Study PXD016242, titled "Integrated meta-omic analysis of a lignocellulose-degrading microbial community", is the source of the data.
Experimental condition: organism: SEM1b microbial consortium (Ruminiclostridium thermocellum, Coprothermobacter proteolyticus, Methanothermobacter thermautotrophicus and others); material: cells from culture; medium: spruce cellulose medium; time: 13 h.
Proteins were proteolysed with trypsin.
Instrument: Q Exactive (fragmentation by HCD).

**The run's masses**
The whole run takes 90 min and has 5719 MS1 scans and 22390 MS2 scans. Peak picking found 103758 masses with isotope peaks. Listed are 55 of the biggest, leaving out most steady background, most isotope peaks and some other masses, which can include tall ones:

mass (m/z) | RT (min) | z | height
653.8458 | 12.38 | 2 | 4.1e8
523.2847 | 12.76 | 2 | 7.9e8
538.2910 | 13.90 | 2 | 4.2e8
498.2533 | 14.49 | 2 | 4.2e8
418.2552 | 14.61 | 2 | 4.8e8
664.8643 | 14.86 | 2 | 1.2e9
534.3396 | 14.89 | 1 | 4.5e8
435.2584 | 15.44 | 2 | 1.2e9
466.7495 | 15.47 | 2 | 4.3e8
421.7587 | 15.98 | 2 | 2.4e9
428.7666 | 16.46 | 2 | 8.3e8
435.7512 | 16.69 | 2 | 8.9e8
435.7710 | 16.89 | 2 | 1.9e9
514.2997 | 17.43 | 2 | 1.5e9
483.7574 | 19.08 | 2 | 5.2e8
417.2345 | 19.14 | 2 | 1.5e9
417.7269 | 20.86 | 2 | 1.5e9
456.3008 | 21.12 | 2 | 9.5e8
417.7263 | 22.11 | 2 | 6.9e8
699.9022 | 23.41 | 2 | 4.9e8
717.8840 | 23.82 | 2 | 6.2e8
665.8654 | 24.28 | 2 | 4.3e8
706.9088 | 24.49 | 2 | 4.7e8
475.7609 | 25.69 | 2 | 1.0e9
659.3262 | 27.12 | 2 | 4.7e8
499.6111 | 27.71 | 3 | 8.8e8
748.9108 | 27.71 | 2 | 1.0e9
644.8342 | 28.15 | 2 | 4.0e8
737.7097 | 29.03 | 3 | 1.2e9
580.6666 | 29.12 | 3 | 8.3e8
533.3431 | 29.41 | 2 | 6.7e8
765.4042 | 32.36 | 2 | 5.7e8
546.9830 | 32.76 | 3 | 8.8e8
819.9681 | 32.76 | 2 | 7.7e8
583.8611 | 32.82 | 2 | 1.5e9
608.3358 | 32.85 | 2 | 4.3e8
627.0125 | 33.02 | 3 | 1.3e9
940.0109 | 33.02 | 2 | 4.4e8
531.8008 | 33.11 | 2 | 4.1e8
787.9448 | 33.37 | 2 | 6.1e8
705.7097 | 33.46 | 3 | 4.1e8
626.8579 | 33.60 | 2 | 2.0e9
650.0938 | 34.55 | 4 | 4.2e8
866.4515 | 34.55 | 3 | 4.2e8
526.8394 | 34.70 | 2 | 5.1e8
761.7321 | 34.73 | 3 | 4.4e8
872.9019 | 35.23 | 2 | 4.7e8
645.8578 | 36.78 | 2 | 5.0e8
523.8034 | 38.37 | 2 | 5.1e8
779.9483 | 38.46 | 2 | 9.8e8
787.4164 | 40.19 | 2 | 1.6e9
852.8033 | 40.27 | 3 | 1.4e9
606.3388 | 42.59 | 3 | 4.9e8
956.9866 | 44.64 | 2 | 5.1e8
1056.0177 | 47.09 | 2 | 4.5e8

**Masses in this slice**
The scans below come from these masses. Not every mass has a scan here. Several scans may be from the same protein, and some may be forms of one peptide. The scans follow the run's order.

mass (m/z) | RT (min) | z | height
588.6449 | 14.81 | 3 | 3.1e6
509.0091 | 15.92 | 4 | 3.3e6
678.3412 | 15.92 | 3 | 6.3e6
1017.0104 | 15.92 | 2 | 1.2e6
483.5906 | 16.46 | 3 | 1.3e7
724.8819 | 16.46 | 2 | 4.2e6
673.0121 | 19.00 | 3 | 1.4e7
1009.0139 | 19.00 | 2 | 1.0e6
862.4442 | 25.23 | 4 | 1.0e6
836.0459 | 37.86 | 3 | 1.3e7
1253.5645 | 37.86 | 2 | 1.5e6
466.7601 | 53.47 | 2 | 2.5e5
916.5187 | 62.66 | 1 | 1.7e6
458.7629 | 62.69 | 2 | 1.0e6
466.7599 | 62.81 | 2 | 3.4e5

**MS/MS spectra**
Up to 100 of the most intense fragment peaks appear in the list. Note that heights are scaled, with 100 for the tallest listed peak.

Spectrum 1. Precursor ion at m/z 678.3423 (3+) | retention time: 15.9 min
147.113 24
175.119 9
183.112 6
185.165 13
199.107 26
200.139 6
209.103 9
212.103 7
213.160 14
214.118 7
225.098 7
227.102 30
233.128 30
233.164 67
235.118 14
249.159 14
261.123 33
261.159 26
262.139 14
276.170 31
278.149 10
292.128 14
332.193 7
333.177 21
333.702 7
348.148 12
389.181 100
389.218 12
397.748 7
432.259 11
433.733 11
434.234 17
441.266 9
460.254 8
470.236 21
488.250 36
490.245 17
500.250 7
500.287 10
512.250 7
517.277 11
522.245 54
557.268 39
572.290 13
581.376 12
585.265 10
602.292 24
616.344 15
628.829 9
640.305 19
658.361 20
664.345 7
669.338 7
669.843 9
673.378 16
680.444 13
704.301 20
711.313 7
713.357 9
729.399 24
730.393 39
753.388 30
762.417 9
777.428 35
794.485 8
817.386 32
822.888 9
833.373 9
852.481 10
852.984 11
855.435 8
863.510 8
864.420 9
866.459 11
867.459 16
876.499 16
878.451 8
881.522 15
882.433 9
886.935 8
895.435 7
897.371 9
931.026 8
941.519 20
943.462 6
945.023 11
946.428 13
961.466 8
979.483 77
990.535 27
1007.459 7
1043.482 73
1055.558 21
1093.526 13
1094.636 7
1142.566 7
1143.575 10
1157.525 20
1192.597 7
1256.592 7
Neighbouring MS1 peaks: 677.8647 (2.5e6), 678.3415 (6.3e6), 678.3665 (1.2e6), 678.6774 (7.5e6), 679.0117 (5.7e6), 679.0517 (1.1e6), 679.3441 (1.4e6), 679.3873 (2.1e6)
Top hit: IFKPYQVNPELM(+15.99)SHADK [0.99]
Matched peaks:
y1 147.113
a2 233.164
b2 261.159
y2 262.139
y3 333.177
internal PYQ 389.181
b6++ 389.218
y4 470.236
internal PYQV 488.250
y9-CH4SO++ 490.245
internal KPYQ 517.277
y9++ 522.245
y5 557.268
internal PYQVN 602.292
y6-CH4SO 640.305
y6 704.301
internal PELM(+15.99)SH 711.313
y7-CH4SO 753.388
b6 777.428
y7 817.386
y14++ 822.888
b7 876.499
y8-CH4SO 882.433
y15++ 886.935
y8 946.428
y9-CH4SO 979.483
b8 990.535
y9 1043.482
y10-CH4SO 1093.526
y10 1157.525
y11-CH4SO 1192.597
y11 1256.592

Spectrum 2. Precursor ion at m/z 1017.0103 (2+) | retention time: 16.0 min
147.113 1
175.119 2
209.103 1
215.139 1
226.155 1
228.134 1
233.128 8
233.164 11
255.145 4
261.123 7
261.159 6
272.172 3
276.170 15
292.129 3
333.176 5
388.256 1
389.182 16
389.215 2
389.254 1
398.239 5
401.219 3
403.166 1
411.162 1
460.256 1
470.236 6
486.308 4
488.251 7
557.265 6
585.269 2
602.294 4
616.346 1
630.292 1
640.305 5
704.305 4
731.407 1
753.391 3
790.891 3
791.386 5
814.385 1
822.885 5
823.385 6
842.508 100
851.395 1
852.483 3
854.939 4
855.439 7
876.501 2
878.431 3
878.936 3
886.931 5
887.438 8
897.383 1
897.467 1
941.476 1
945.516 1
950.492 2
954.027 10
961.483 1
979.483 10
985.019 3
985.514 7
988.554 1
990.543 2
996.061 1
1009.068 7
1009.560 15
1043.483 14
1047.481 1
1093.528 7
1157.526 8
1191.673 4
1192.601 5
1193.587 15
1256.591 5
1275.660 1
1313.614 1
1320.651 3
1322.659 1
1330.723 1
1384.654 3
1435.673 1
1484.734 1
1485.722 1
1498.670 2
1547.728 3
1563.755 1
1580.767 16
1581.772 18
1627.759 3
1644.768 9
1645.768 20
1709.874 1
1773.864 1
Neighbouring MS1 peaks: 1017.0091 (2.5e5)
The same neutral mass as scan 1, at another charge and at about the same time. Shared peaks include that scan's y4, y5, y6, y9, y10, y11, y14++ and y15++.
Top hit: IFKPYQVNPELM(+15.99)SHADK [0.99]
Matched peaks:
y1 147.113
a2 233.164
b2 261.159
y3 333.176
internal PYQ 389.182
internal KPY 389.215
b3 389.254
internal SHAD 411.162
y4 470.236
b4 486.308
internal PYQV 488.251
y5 557.265
internal PYQVN 602.294
y6-CH4SO 640.305
y6 704.305
y7-CH4SO 753.391
y14-CH4SO++ 790.891
y14-NH3++ 814.385
y14++ 822.885
y14++ 13C 823.385
y15-CH4SO++ 854.939
y15-CH4SO++ 13C 855.439
b7 876.501
y15-NH3++ 878.431
y15-NH3++ 13C 878.936
y15++ 886.931
y15++ 13C 887.438
y9-CH4SO 979.483
p-CH4SO++ 985.019
p-CH4SO++ 13C 985.514
b8 990.543
y9 1043.483
y10-CH4SO 1093.528
y10 1157.526
y11-CH4SO 1192.601
y11 1256.591
y12-CH4SO 1320.651
y12 1384.654
y13 1547.728
y14-CH4SO 1580.767
y14-CH4SO 13C 1581.772
y14-NH3 1627.759
y14 1644.768

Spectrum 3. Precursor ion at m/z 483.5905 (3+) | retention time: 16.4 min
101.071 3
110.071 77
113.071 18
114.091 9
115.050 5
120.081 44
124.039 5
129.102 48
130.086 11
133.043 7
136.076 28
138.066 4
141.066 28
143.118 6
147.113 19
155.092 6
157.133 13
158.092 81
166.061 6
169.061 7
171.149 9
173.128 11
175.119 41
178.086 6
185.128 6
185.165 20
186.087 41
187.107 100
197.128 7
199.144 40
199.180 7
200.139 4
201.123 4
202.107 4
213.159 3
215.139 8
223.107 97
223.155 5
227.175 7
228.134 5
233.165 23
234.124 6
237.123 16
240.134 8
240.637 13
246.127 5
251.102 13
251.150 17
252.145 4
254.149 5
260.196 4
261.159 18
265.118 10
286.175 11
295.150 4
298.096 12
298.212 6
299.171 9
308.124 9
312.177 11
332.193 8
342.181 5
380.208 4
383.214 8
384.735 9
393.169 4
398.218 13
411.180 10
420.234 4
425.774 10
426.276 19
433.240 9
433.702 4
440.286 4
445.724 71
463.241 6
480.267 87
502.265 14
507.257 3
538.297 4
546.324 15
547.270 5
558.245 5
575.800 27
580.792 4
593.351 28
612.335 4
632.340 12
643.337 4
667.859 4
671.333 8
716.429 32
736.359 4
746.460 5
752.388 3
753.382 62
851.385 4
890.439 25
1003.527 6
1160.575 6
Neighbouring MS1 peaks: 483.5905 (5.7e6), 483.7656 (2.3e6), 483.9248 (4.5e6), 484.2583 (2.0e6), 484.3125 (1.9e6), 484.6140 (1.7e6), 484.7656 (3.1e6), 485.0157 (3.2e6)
Top hit: NAIFLHC(+57.02)LPAHR [0.99]
Matched peaks:
imm(H) 110.071
imm(F) 120.081
imm(C(cam)) 133.043
internal AI-CO 157.133
a2 158.092
b2-NH3 169.061
y1 175.119
internal AI 185.128
b2 186.087
internal LH-CO 223.155
internal IF-CO 233.165
y4++ 240.637
internal LH 251.150
internal IF 261.159
y2-NH3 295.150
internal HC(+57.02) 298.096
b3 299.171
y2 312.177
y3 383.214
internal FLH 398.218
internal LHC(+57.02) 411.180
y7++ 445.724
y4-NH3 463.241
y4 480.267
y8++ 502.265
internal FLHC(+57.02) 558.245
y9++ 575.800
y5 593.351
y10++ 632.340
y11++ 667.859
y6-NH3 736.359
y6 753.382
y7 890.439
y8 1003.527

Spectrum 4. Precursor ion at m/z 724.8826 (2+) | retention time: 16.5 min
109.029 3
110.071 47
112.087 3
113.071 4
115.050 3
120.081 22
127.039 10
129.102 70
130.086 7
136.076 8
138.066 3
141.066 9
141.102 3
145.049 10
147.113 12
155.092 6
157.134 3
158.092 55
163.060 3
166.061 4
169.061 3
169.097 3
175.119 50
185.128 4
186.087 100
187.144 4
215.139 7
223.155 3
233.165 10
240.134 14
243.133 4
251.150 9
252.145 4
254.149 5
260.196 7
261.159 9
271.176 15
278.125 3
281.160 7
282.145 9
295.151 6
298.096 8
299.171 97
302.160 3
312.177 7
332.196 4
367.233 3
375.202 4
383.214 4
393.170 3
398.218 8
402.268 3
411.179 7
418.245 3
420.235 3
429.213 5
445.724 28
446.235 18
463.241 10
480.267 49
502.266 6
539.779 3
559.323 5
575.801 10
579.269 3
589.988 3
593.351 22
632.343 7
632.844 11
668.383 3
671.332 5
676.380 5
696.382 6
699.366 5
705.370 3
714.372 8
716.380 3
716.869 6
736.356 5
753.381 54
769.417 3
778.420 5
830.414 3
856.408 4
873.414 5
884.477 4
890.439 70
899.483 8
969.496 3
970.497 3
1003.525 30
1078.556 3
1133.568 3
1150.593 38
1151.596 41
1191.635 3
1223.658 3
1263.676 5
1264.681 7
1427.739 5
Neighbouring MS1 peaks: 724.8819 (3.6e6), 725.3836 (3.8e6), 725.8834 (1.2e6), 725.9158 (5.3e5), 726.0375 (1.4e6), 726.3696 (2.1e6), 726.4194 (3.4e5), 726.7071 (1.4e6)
Same neutral mass as scan 3, in a different charge state and at about the same time. Shared peaks include scan 3's y5, y6, y7, y7++, y8, y8++, y9++ and y10++.
Top hit: NAIFLHC(+57.02)LPAHR [0.99]
Matched peaks:
imm(H) 110.071
imm(R-NH3) 112.087
imm(F) 120.081
internal PA-CO 141.102
internal AI-CO 157.134
a2 158.092
b2-NH3 169.061
internal PA 169.097
y1 175.119
internal AI 185.128
b2 186.087
internal LH-CO 223.155
internal IF-CO 233.165
internal LH 251.150
internal IF 261.159
a3 271.176
b3-H2O 281.160
b3-NH3 282.145
y2-NH3 295.151
internal HC(+57.02) 298.096
b3 299.171
y2 312.177
internal AIF 332.196
y3 383.214
internal FLH 398.218
internal LHC(+57.02) 411.179
a4 418.245
b4-NH3 429.213
y7++ 445.724
b4 446.235
y4-NH3 463.241
y4 480.267
y8++ 502.266
b5 559.323
y9++ 575.801
y5 593.351
y10++ 632.343
y10++ 13C 632.844
a6 668.383
b6 696.382
y6-NH3 736.356
y6 753.381
b7 856.408
y7-NH3 873.414
y7 890.439
b8 969.496
b8 13C 970.497
y8 1003.525
y9-NH3 1133.568
y9 1150.593
y9 13C 1151.596
y10 1263.676
y10 13C 1264.681

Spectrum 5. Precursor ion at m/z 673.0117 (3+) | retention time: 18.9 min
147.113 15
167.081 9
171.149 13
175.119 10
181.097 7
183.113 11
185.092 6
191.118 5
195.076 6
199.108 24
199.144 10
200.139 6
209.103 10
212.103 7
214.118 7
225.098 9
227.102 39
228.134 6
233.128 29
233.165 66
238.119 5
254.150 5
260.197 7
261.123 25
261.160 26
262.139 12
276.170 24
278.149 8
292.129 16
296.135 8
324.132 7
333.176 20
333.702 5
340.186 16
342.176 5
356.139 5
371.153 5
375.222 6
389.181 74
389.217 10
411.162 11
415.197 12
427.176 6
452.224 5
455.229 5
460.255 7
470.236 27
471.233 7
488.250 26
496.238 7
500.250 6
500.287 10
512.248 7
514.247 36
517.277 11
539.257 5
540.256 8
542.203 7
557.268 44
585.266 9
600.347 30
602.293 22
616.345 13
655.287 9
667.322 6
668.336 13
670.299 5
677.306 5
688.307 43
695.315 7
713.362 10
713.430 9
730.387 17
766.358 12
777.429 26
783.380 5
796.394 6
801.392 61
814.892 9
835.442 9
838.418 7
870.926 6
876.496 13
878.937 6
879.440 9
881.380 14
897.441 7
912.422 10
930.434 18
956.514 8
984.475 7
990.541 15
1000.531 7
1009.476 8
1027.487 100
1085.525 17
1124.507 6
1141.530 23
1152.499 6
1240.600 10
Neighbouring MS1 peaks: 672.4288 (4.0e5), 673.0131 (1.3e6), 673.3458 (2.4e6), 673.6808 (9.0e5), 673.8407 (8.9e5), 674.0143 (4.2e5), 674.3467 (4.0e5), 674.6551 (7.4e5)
Against scan 1, this peptide measures about 15.99 Da lighter. Recurring here: that scan's b6++, b7, b8, y1, y2, y3, y4 and y5. Shifted by that mass, divided by the ion's charge: scan 1's y6 to 688.307, y7 to 801.392, y8 to 930.434, y9 to 1027.487, y9++ to 514.247.
Top hit: IFKPYQVNPELMSHADK [0.99]
Matched peaks:
y1 147.113
internal PE-CO 199.108
internal QV-CO 200.139
internal HA 209.103
internal NP 212.103
internal VN 214.118
internal SH 225.098
internal PE 227.102
internal QV 228.134
internal PY-CO 233.128
a2 233.165
internal PY 261.123
b2 261.160
y2 262.139
internal FK 276.170
internal YQ 292.129
internal SHA 296.135
internal HAD 324.132
y3 333.176
internal PEL 340.186
internal QVN 342.176
internal MSH 356.139
internal PYQ 389.181
b6++ 389.217
internal SHAD 411.162
internal MSHA 427.176
y4-H2O 452.224
y4 470.236
internal PYQV 488.250
y9++ 514.247
internal KPYQ 517.277
y5-H2O 539.257
y5 557.268
internal PYQVN 602.293
y6-H2O 670.299
y6 688.307
internal PELMSH 695.315
y13++ 766.358
b6 777.429
y7-H2O 783.380
y7 801.392
y14++ 814.892
b7 876.496
y15++ 878.937
y15++ 13C 879.440
y8-H2O 912.422
y8 930.434
b8 990.541
y9-H2O 1009.476
y9 1027.487
y10-NH3 1124.507
y10 1141.530
y11 1240.600

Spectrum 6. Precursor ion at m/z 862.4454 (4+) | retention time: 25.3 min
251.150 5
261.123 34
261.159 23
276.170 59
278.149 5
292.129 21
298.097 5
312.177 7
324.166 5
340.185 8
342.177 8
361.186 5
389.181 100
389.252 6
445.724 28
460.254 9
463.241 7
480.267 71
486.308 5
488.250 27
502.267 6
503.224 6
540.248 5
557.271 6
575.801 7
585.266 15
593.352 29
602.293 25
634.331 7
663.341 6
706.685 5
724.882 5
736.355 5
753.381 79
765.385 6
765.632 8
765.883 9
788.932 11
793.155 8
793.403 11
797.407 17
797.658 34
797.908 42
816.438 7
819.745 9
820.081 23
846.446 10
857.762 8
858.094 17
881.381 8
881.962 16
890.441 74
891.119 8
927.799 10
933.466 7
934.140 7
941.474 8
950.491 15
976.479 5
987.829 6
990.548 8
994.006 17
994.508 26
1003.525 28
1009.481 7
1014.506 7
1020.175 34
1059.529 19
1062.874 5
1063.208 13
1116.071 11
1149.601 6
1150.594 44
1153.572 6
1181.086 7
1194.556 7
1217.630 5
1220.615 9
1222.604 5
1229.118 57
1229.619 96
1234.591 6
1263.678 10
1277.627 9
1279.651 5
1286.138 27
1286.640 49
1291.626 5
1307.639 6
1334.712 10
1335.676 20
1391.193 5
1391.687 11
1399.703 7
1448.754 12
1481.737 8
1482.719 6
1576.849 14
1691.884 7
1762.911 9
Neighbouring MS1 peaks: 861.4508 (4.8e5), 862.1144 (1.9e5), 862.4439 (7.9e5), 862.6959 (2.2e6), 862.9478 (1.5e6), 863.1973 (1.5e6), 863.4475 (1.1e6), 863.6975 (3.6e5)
Compared with scan 5, this peptide measures about 1429.74 Da heavier. The peaks in common include scan 5's b2 and b8. Moved by the same mass, divided by the ion's charge: that scan's y1 to 1576.849 (y13 here), y2 to 1691.884 (y14 here), y3 to 1762.911 (y15 here), y9++ to 1229.118 (y21++ here).
Top hit: IFKPYQVNPELMSHADKNAIFLHC(+57.02)LPAHR [0.99]
Matched peaks:
internal LH 251.150
internal PY 261.123
b2 261.159
internal FK 276.170
internal YQ 292.129
internal HC(+57.02) 298.097
y2 312.177
internal PEL 340.185
internal QVN 342.177
internal PYQ 389.181
b3 389.252
y7++ 445.724
y4-NH3 463.241
y4 480.267
b4 486.308
internal PYQV 488.250
y8++ 502.267
y9++ 575.801
y5 593.352
internal PYQVN 602.293
y18+++ 706.685
y12++ 724.882
y6-NH3 736.355
y6 753.381
y26++++ 765.385
y26++++ 13C 765.632
b13-NH3++ 765.883
y13++ 788.932
y27++++ 797.407
y27++++ 13C 797.658
y27++++ 13C2 797.908
y21+++ 819.745
y21+++ 13C 820.081
y14++ 846.446
y22+++ 857.762
y22+++ 13C 858.094
y15++ 881.962
y7 890.441
y24+++ 933.466
y16++ 950.491
y25+++ 987.829
b8 990.548
y17++ 994.006
y17++ 13C 994.508
y8 1003.525
y26+++ 1020.175
y18++ 1059.529
y27+++ 1062.874
y27+++ 13C 1063.208
y19++ 1116.071
y9 1150.594
y21++ 1229.118
y21++ 13C 1229.619
y10 1263.678
y22-NH3++ 1277.627
y22++ 1286.138
y22++ 13C 1286.640
y11 1334.712
y23++ 1335.676
y24-NH3++ 1391.193
y24-NH3++ 13C 1391.687
y24++ 1399.703
y12 1448.754
y13 1576.849
y14 1691.884
y15 1762.911

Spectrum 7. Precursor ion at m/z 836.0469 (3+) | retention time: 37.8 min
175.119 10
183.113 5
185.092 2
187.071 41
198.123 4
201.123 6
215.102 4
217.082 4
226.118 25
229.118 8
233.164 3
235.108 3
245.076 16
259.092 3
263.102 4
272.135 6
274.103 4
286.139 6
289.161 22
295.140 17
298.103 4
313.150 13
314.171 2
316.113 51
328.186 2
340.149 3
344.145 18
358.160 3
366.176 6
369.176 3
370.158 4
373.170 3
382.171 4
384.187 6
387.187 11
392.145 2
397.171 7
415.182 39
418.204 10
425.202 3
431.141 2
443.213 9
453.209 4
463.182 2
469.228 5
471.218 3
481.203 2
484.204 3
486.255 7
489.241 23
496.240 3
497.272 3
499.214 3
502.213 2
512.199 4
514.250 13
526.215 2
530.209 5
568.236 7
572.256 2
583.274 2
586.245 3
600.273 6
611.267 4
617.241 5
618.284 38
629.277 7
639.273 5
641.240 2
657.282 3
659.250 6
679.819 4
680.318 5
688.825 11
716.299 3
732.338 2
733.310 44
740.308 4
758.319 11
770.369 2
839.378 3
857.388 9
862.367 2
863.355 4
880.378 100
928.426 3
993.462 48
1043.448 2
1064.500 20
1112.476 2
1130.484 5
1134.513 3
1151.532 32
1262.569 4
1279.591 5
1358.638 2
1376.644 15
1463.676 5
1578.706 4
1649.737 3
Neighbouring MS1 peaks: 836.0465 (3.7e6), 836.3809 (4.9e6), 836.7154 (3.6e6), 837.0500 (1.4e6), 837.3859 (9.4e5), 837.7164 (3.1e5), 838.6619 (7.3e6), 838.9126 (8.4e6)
Top hit: GEEVVDEVADSPQSAIFDEAENR [0.99]
Matched peaks:
y1 175.119
internal SP 185.092
b2 187.071
internal PQ-CO 198.123
internal EV-CO 201.123
internal VD 215.102
internal DE-CO 217.082
internal PQ 226.118
internal EV 229.118
internal FD-CO 235.108
internal DE 245.076
internal EE 259.092
internal FD 263.102
y2-NH3 272.135
internal ADS 274.103
internal VAD 286.139
y2 289.161
internal SPQ-H2O 295.140
b3-H2O 298.103
internal SPQ 313.150
internal VVD 314.171
b3 316.113
internal EVV 328.186
internal EEV-H2O 340.149
internal VDE 344.145
internal EEV 358.160
internal VADS 373.170
internal PQSA 384.187
a4 387.187
internal FDE 392.145
b4-H2O 397.171
b4 415.182
y3 418.204
internal EVVD 443.213
internal FDEA 463.182
a5 486.255
y4 489.241
b5-H2O 496.240
internal PQSAI 497.272
b5 514.250
y5-H2O 600.273
b6-H2O 611.267
y5 618.284
b6 629.277
y12-H2O++ 679.819
y12-NH3++ 680.318
y12++ 688.825
y13++ 732.338
y6 733.310
b7-H2O 740.308
b7 758.319
b8-H2O 839.378
b8 857.388
y7-H2O 862.367
y7-NH3 863.355
y7 880.378
b9 928.426
y8 993.462
b10 1043.448
y9 1064.500
b11-H2O 1112.476
b11 1130.484
y10-NH3 1134.513
y10 1151.532
y11-NH3 1262.569
y11 1279.591
y12-H2O 1358.638
y12 1376.644
y13 1463.676
y14 1578.706
y15 1649.737

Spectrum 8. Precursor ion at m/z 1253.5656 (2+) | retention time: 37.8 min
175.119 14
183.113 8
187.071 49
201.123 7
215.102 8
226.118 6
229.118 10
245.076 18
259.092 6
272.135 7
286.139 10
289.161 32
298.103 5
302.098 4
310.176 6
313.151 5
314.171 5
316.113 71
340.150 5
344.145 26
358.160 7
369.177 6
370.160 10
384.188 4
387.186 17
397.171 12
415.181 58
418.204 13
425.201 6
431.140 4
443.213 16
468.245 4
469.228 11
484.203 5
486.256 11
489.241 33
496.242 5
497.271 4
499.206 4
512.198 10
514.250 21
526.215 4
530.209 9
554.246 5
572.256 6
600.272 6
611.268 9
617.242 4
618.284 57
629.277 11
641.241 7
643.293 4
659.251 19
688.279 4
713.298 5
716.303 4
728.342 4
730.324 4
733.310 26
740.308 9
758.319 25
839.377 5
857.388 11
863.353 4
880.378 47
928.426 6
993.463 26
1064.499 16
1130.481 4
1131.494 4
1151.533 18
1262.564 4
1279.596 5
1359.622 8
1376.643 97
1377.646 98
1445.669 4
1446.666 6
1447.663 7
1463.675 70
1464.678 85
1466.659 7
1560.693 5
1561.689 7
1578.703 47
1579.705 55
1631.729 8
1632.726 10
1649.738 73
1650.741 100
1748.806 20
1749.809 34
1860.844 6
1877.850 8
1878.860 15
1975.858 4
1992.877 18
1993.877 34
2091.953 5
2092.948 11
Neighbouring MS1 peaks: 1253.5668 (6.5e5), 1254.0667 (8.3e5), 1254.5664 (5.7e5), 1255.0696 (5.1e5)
The same neutral mass as scan 7, in a different charge state and at about the same time. Shared peaks include scan 7's y8, y9, y10, y11, y12, y13, y14 and y15.
Top hit: GEEVVDEVADSPQSAIFDEAENR [0.99]
Matched peaks:
y1 175.119
b2 187.071
internal EV-CO 201.123
internal VD 215.102
internal PQ 226.118
internal EV 229.118
internal DE 245.076
internal EE 259.092
y2-NH3 272.135
internal VAD 286.139
y2 289.161
b3-H2O 298.103
internal SPQ 313.151
internal VVD 314.171
b3 316.113
internal EEV-H2O 340.150
internal VDE 344.145
internal EEV 358.160
internal PQSA 384.188
a4 387.186
b4-H2O 397.171
b4 415.181
y3 418.204
internal EVVD 443.213
a5 486.256
y4 489.241
b5-H2O 496.242
internal PQSAI 497.271
b5 514.250
y5-H2O 600.272
b6-H2O 611.268
y5 618.284
b6 629.277
a7 730.324
y6 733.310
b7-H2O 740.308
b7 758.319
b8-H2O 839.377
b8 857.388
y7-NH3 863.353
y7 880.378
b9 928.426
y8 993.463
y9 1064.499
b11 1130.481
b11 13C 1131.494
y10 1151.533
y11-NH3 1262.564
y11 1279.596
y12-NH3 1359.622
y12 1376.643
y12 13C 1377.646
y13-H2O 1445.669
y13-H2O 13C 1446.666
y13-H2O 13C2 1447.663
y13 1463.675
y13 13C 1464.678
y14-H2O 1560.693
y14-H2O 13C 1561.689
y14 1578.703
y14 13C 1579.705
y15-H2O 1631.729
y15-NH3 1632.726
y15 1649.738
y15 13C 1650.741
y16 1748.806
y16 13C 1749.809
y17 1877.850
y17 13C 1878.860
y18-NH3 1975.858
y18 1992.877
y18 13C 1993.877
y19 2091.953
y19 13C 2092.948

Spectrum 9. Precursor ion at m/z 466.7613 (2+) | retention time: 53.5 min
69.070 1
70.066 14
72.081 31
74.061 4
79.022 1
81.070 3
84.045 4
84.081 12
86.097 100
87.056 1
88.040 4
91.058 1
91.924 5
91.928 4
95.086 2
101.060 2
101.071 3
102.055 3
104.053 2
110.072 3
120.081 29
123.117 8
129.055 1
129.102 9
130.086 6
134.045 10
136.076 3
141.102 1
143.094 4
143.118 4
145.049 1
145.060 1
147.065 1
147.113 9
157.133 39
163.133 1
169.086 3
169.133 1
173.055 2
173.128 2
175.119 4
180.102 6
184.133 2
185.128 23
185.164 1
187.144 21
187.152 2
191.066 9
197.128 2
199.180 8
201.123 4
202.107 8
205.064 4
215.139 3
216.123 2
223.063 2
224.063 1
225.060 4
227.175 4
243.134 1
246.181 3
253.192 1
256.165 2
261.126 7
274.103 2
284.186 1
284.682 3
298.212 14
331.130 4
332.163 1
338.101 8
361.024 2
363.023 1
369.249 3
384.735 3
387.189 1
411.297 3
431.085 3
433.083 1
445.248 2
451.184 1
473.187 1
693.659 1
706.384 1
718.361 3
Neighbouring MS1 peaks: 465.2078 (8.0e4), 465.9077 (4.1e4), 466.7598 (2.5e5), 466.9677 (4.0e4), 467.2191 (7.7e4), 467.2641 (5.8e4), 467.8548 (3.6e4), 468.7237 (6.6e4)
Top hit: AILALLM(+15.99)GD [0.99]
Matched peaks:
imm(L/I) 86.097
imm(D) 88.040
imm(M) 104.053
y1 134.045
a2 157.133
y2-H2O 173.055
b2 185.128
y2 191.066
internal IL-CO 199.180
internal M(+15.99)G 205.064
internal IL 227.175
internal LM(+15.99) 261.126
y3-CH4SO 274.103
b3 298.212
y3 338.101
b4 369.249
y4-CH4SO 387.189
internal ILAL 411.297
internal ALLM(+15.99) 445.248
y4 451.184

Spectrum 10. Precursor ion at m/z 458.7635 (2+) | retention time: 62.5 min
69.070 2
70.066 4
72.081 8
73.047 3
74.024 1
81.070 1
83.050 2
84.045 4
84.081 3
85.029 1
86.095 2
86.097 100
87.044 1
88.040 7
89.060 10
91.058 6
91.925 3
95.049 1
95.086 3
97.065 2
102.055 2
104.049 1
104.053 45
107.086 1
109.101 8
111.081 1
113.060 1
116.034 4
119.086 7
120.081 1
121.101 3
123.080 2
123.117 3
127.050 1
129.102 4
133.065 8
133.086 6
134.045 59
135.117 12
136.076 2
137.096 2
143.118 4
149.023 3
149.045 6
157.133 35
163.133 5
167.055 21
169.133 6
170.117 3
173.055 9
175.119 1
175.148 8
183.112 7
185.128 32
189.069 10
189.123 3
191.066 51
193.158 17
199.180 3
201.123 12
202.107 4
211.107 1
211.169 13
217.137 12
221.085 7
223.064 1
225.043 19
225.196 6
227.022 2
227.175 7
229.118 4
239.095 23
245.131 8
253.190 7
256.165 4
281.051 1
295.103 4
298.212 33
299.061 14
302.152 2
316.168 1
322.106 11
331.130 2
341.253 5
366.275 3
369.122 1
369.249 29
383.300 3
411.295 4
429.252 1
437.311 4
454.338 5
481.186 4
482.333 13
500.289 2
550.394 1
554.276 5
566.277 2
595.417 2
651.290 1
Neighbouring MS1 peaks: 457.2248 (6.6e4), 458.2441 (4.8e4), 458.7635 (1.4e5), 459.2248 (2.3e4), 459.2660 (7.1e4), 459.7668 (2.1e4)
Against scan 9, this peptide measures about 16.00 Da lighter. Shared peaks include that scan's b2, b3, b4, y1 and y2. Moved by the same mass: scan 9's y3 to 322.106.
Top hit: AILALLMGD [0.99]
Matched peaks:
imm(L/I) 86.097
imm(D) 88.040
imm(M) 104.053
y1-H2O 116.034
y1 134.045
a2 157.133
y2-H2O 173.055
b2 185.128
internal MG 189.069
y2 191.066
internal IL-CO 199.180
internal LM-CO 217.137
internal IL 227.175
internal LM 245.131
b3 298.212
internal LMG 302.152
y3 322.106
a4 341.253
b4 369.249
internal ILAL 411.295
internal ALLM 429.252
a5 454.338
b5 482.333
b6 595.417

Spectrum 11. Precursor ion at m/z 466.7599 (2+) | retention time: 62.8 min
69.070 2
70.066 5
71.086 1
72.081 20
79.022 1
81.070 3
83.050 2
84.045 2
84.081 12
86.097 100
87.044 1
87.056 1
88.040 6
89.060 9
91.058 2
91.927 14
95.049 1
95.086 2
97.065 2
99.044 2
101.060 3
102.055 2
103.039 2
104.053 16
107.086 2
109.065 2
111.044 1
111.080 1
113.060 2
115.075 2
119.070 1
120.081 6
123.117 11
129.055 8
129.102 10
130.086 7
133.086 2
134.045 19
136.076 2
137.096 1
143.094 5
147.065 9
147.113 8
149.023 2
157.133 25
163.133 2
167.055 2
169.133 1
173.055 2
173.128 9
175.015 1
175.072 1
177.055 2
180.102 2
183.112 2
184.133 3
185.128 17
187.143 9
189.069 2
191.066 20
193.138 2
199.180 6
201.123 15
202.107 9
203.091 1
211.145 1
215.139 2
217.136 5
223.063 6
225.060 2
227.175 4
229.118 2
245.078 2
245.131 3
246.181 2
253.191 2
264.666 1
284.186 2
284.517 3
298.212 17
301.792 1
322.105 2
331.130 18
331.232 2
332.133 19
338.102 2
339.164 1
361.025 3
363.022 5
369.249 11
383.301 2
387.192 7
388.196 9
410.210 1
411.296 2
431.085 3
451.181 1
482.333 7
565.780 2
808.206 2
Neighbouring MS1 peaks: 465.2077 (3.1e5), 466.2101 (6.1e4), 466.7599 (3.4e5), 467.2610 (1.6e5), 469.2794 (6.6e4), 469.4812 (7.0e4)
The same precursor as scan 9, but 9 min later. Recurring here: scan 9's b2, b3, b4, y1, y2, y3 and y4.
Top hit: AILALLM(+15.99)GD [0.99]
Matched peaks:
imm(L/I) 86.097
imm(D) 88.040
imm(M) 104.053
y1 134.045
a2 157.133
y2-H2O 173.055
b2 185.128
y2 191.066
b3 298.212
y3 338.102
b4 369.249
internal ILAL 411.296
y4 451.181
b5 482.333

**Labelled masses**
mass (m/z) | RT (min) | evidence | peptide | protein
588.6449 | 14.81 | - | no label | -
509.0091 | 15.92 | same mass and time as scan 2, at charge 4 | IFKPYQVNPELM(+15.99)SHADK | argF
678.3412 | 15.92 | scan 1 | IFKPYQVNPELM(+15.99)SHADK | argF
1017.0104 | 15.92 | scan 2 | IFKPYQVNPELM(+15.99)SHADK | argF
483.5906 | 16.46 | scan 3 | NAIFLHC(+57.02)LPAHR | argF
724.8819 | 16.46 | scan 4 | NAIFLHC(+57.02)LPAHR | argF
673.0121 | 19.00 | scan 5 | IFKPYQVNPELMSHADK | argF
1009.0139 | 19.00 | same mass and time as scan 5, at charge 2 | IFKPYQVNPELMSHADK | argF
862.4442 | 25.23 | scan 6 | IFKPYQVNPELMSHADKNAIFLHC(+57.02)LPAHR | argF
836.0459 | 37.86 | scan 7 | GEEVVDEVADSPQSAIFDEAENR | argF
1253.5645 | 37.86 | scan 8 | GEEVVDEVADSPQSAIFDEAENR | argF
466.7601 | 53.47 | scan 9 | AILALLM(+15.99)GD | argF
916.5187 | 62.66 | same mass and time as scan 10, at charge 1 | AILALLMGD | argF
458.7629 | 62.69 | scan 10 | AILALLMGD | argF
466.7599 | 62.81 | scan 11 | AILALLM(+15.99)GD | argF

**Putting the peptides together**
- Scans 1, 2, 3, 4, 5, 6, 7, 8, 9, 10 and 11: 5 peptides of Ornithine carbamoyltransferase (argF, B5Y9F2, Coprothermobacter proteolyticus). These scans cover residues 247-298 and 304-312 of its 312 residues.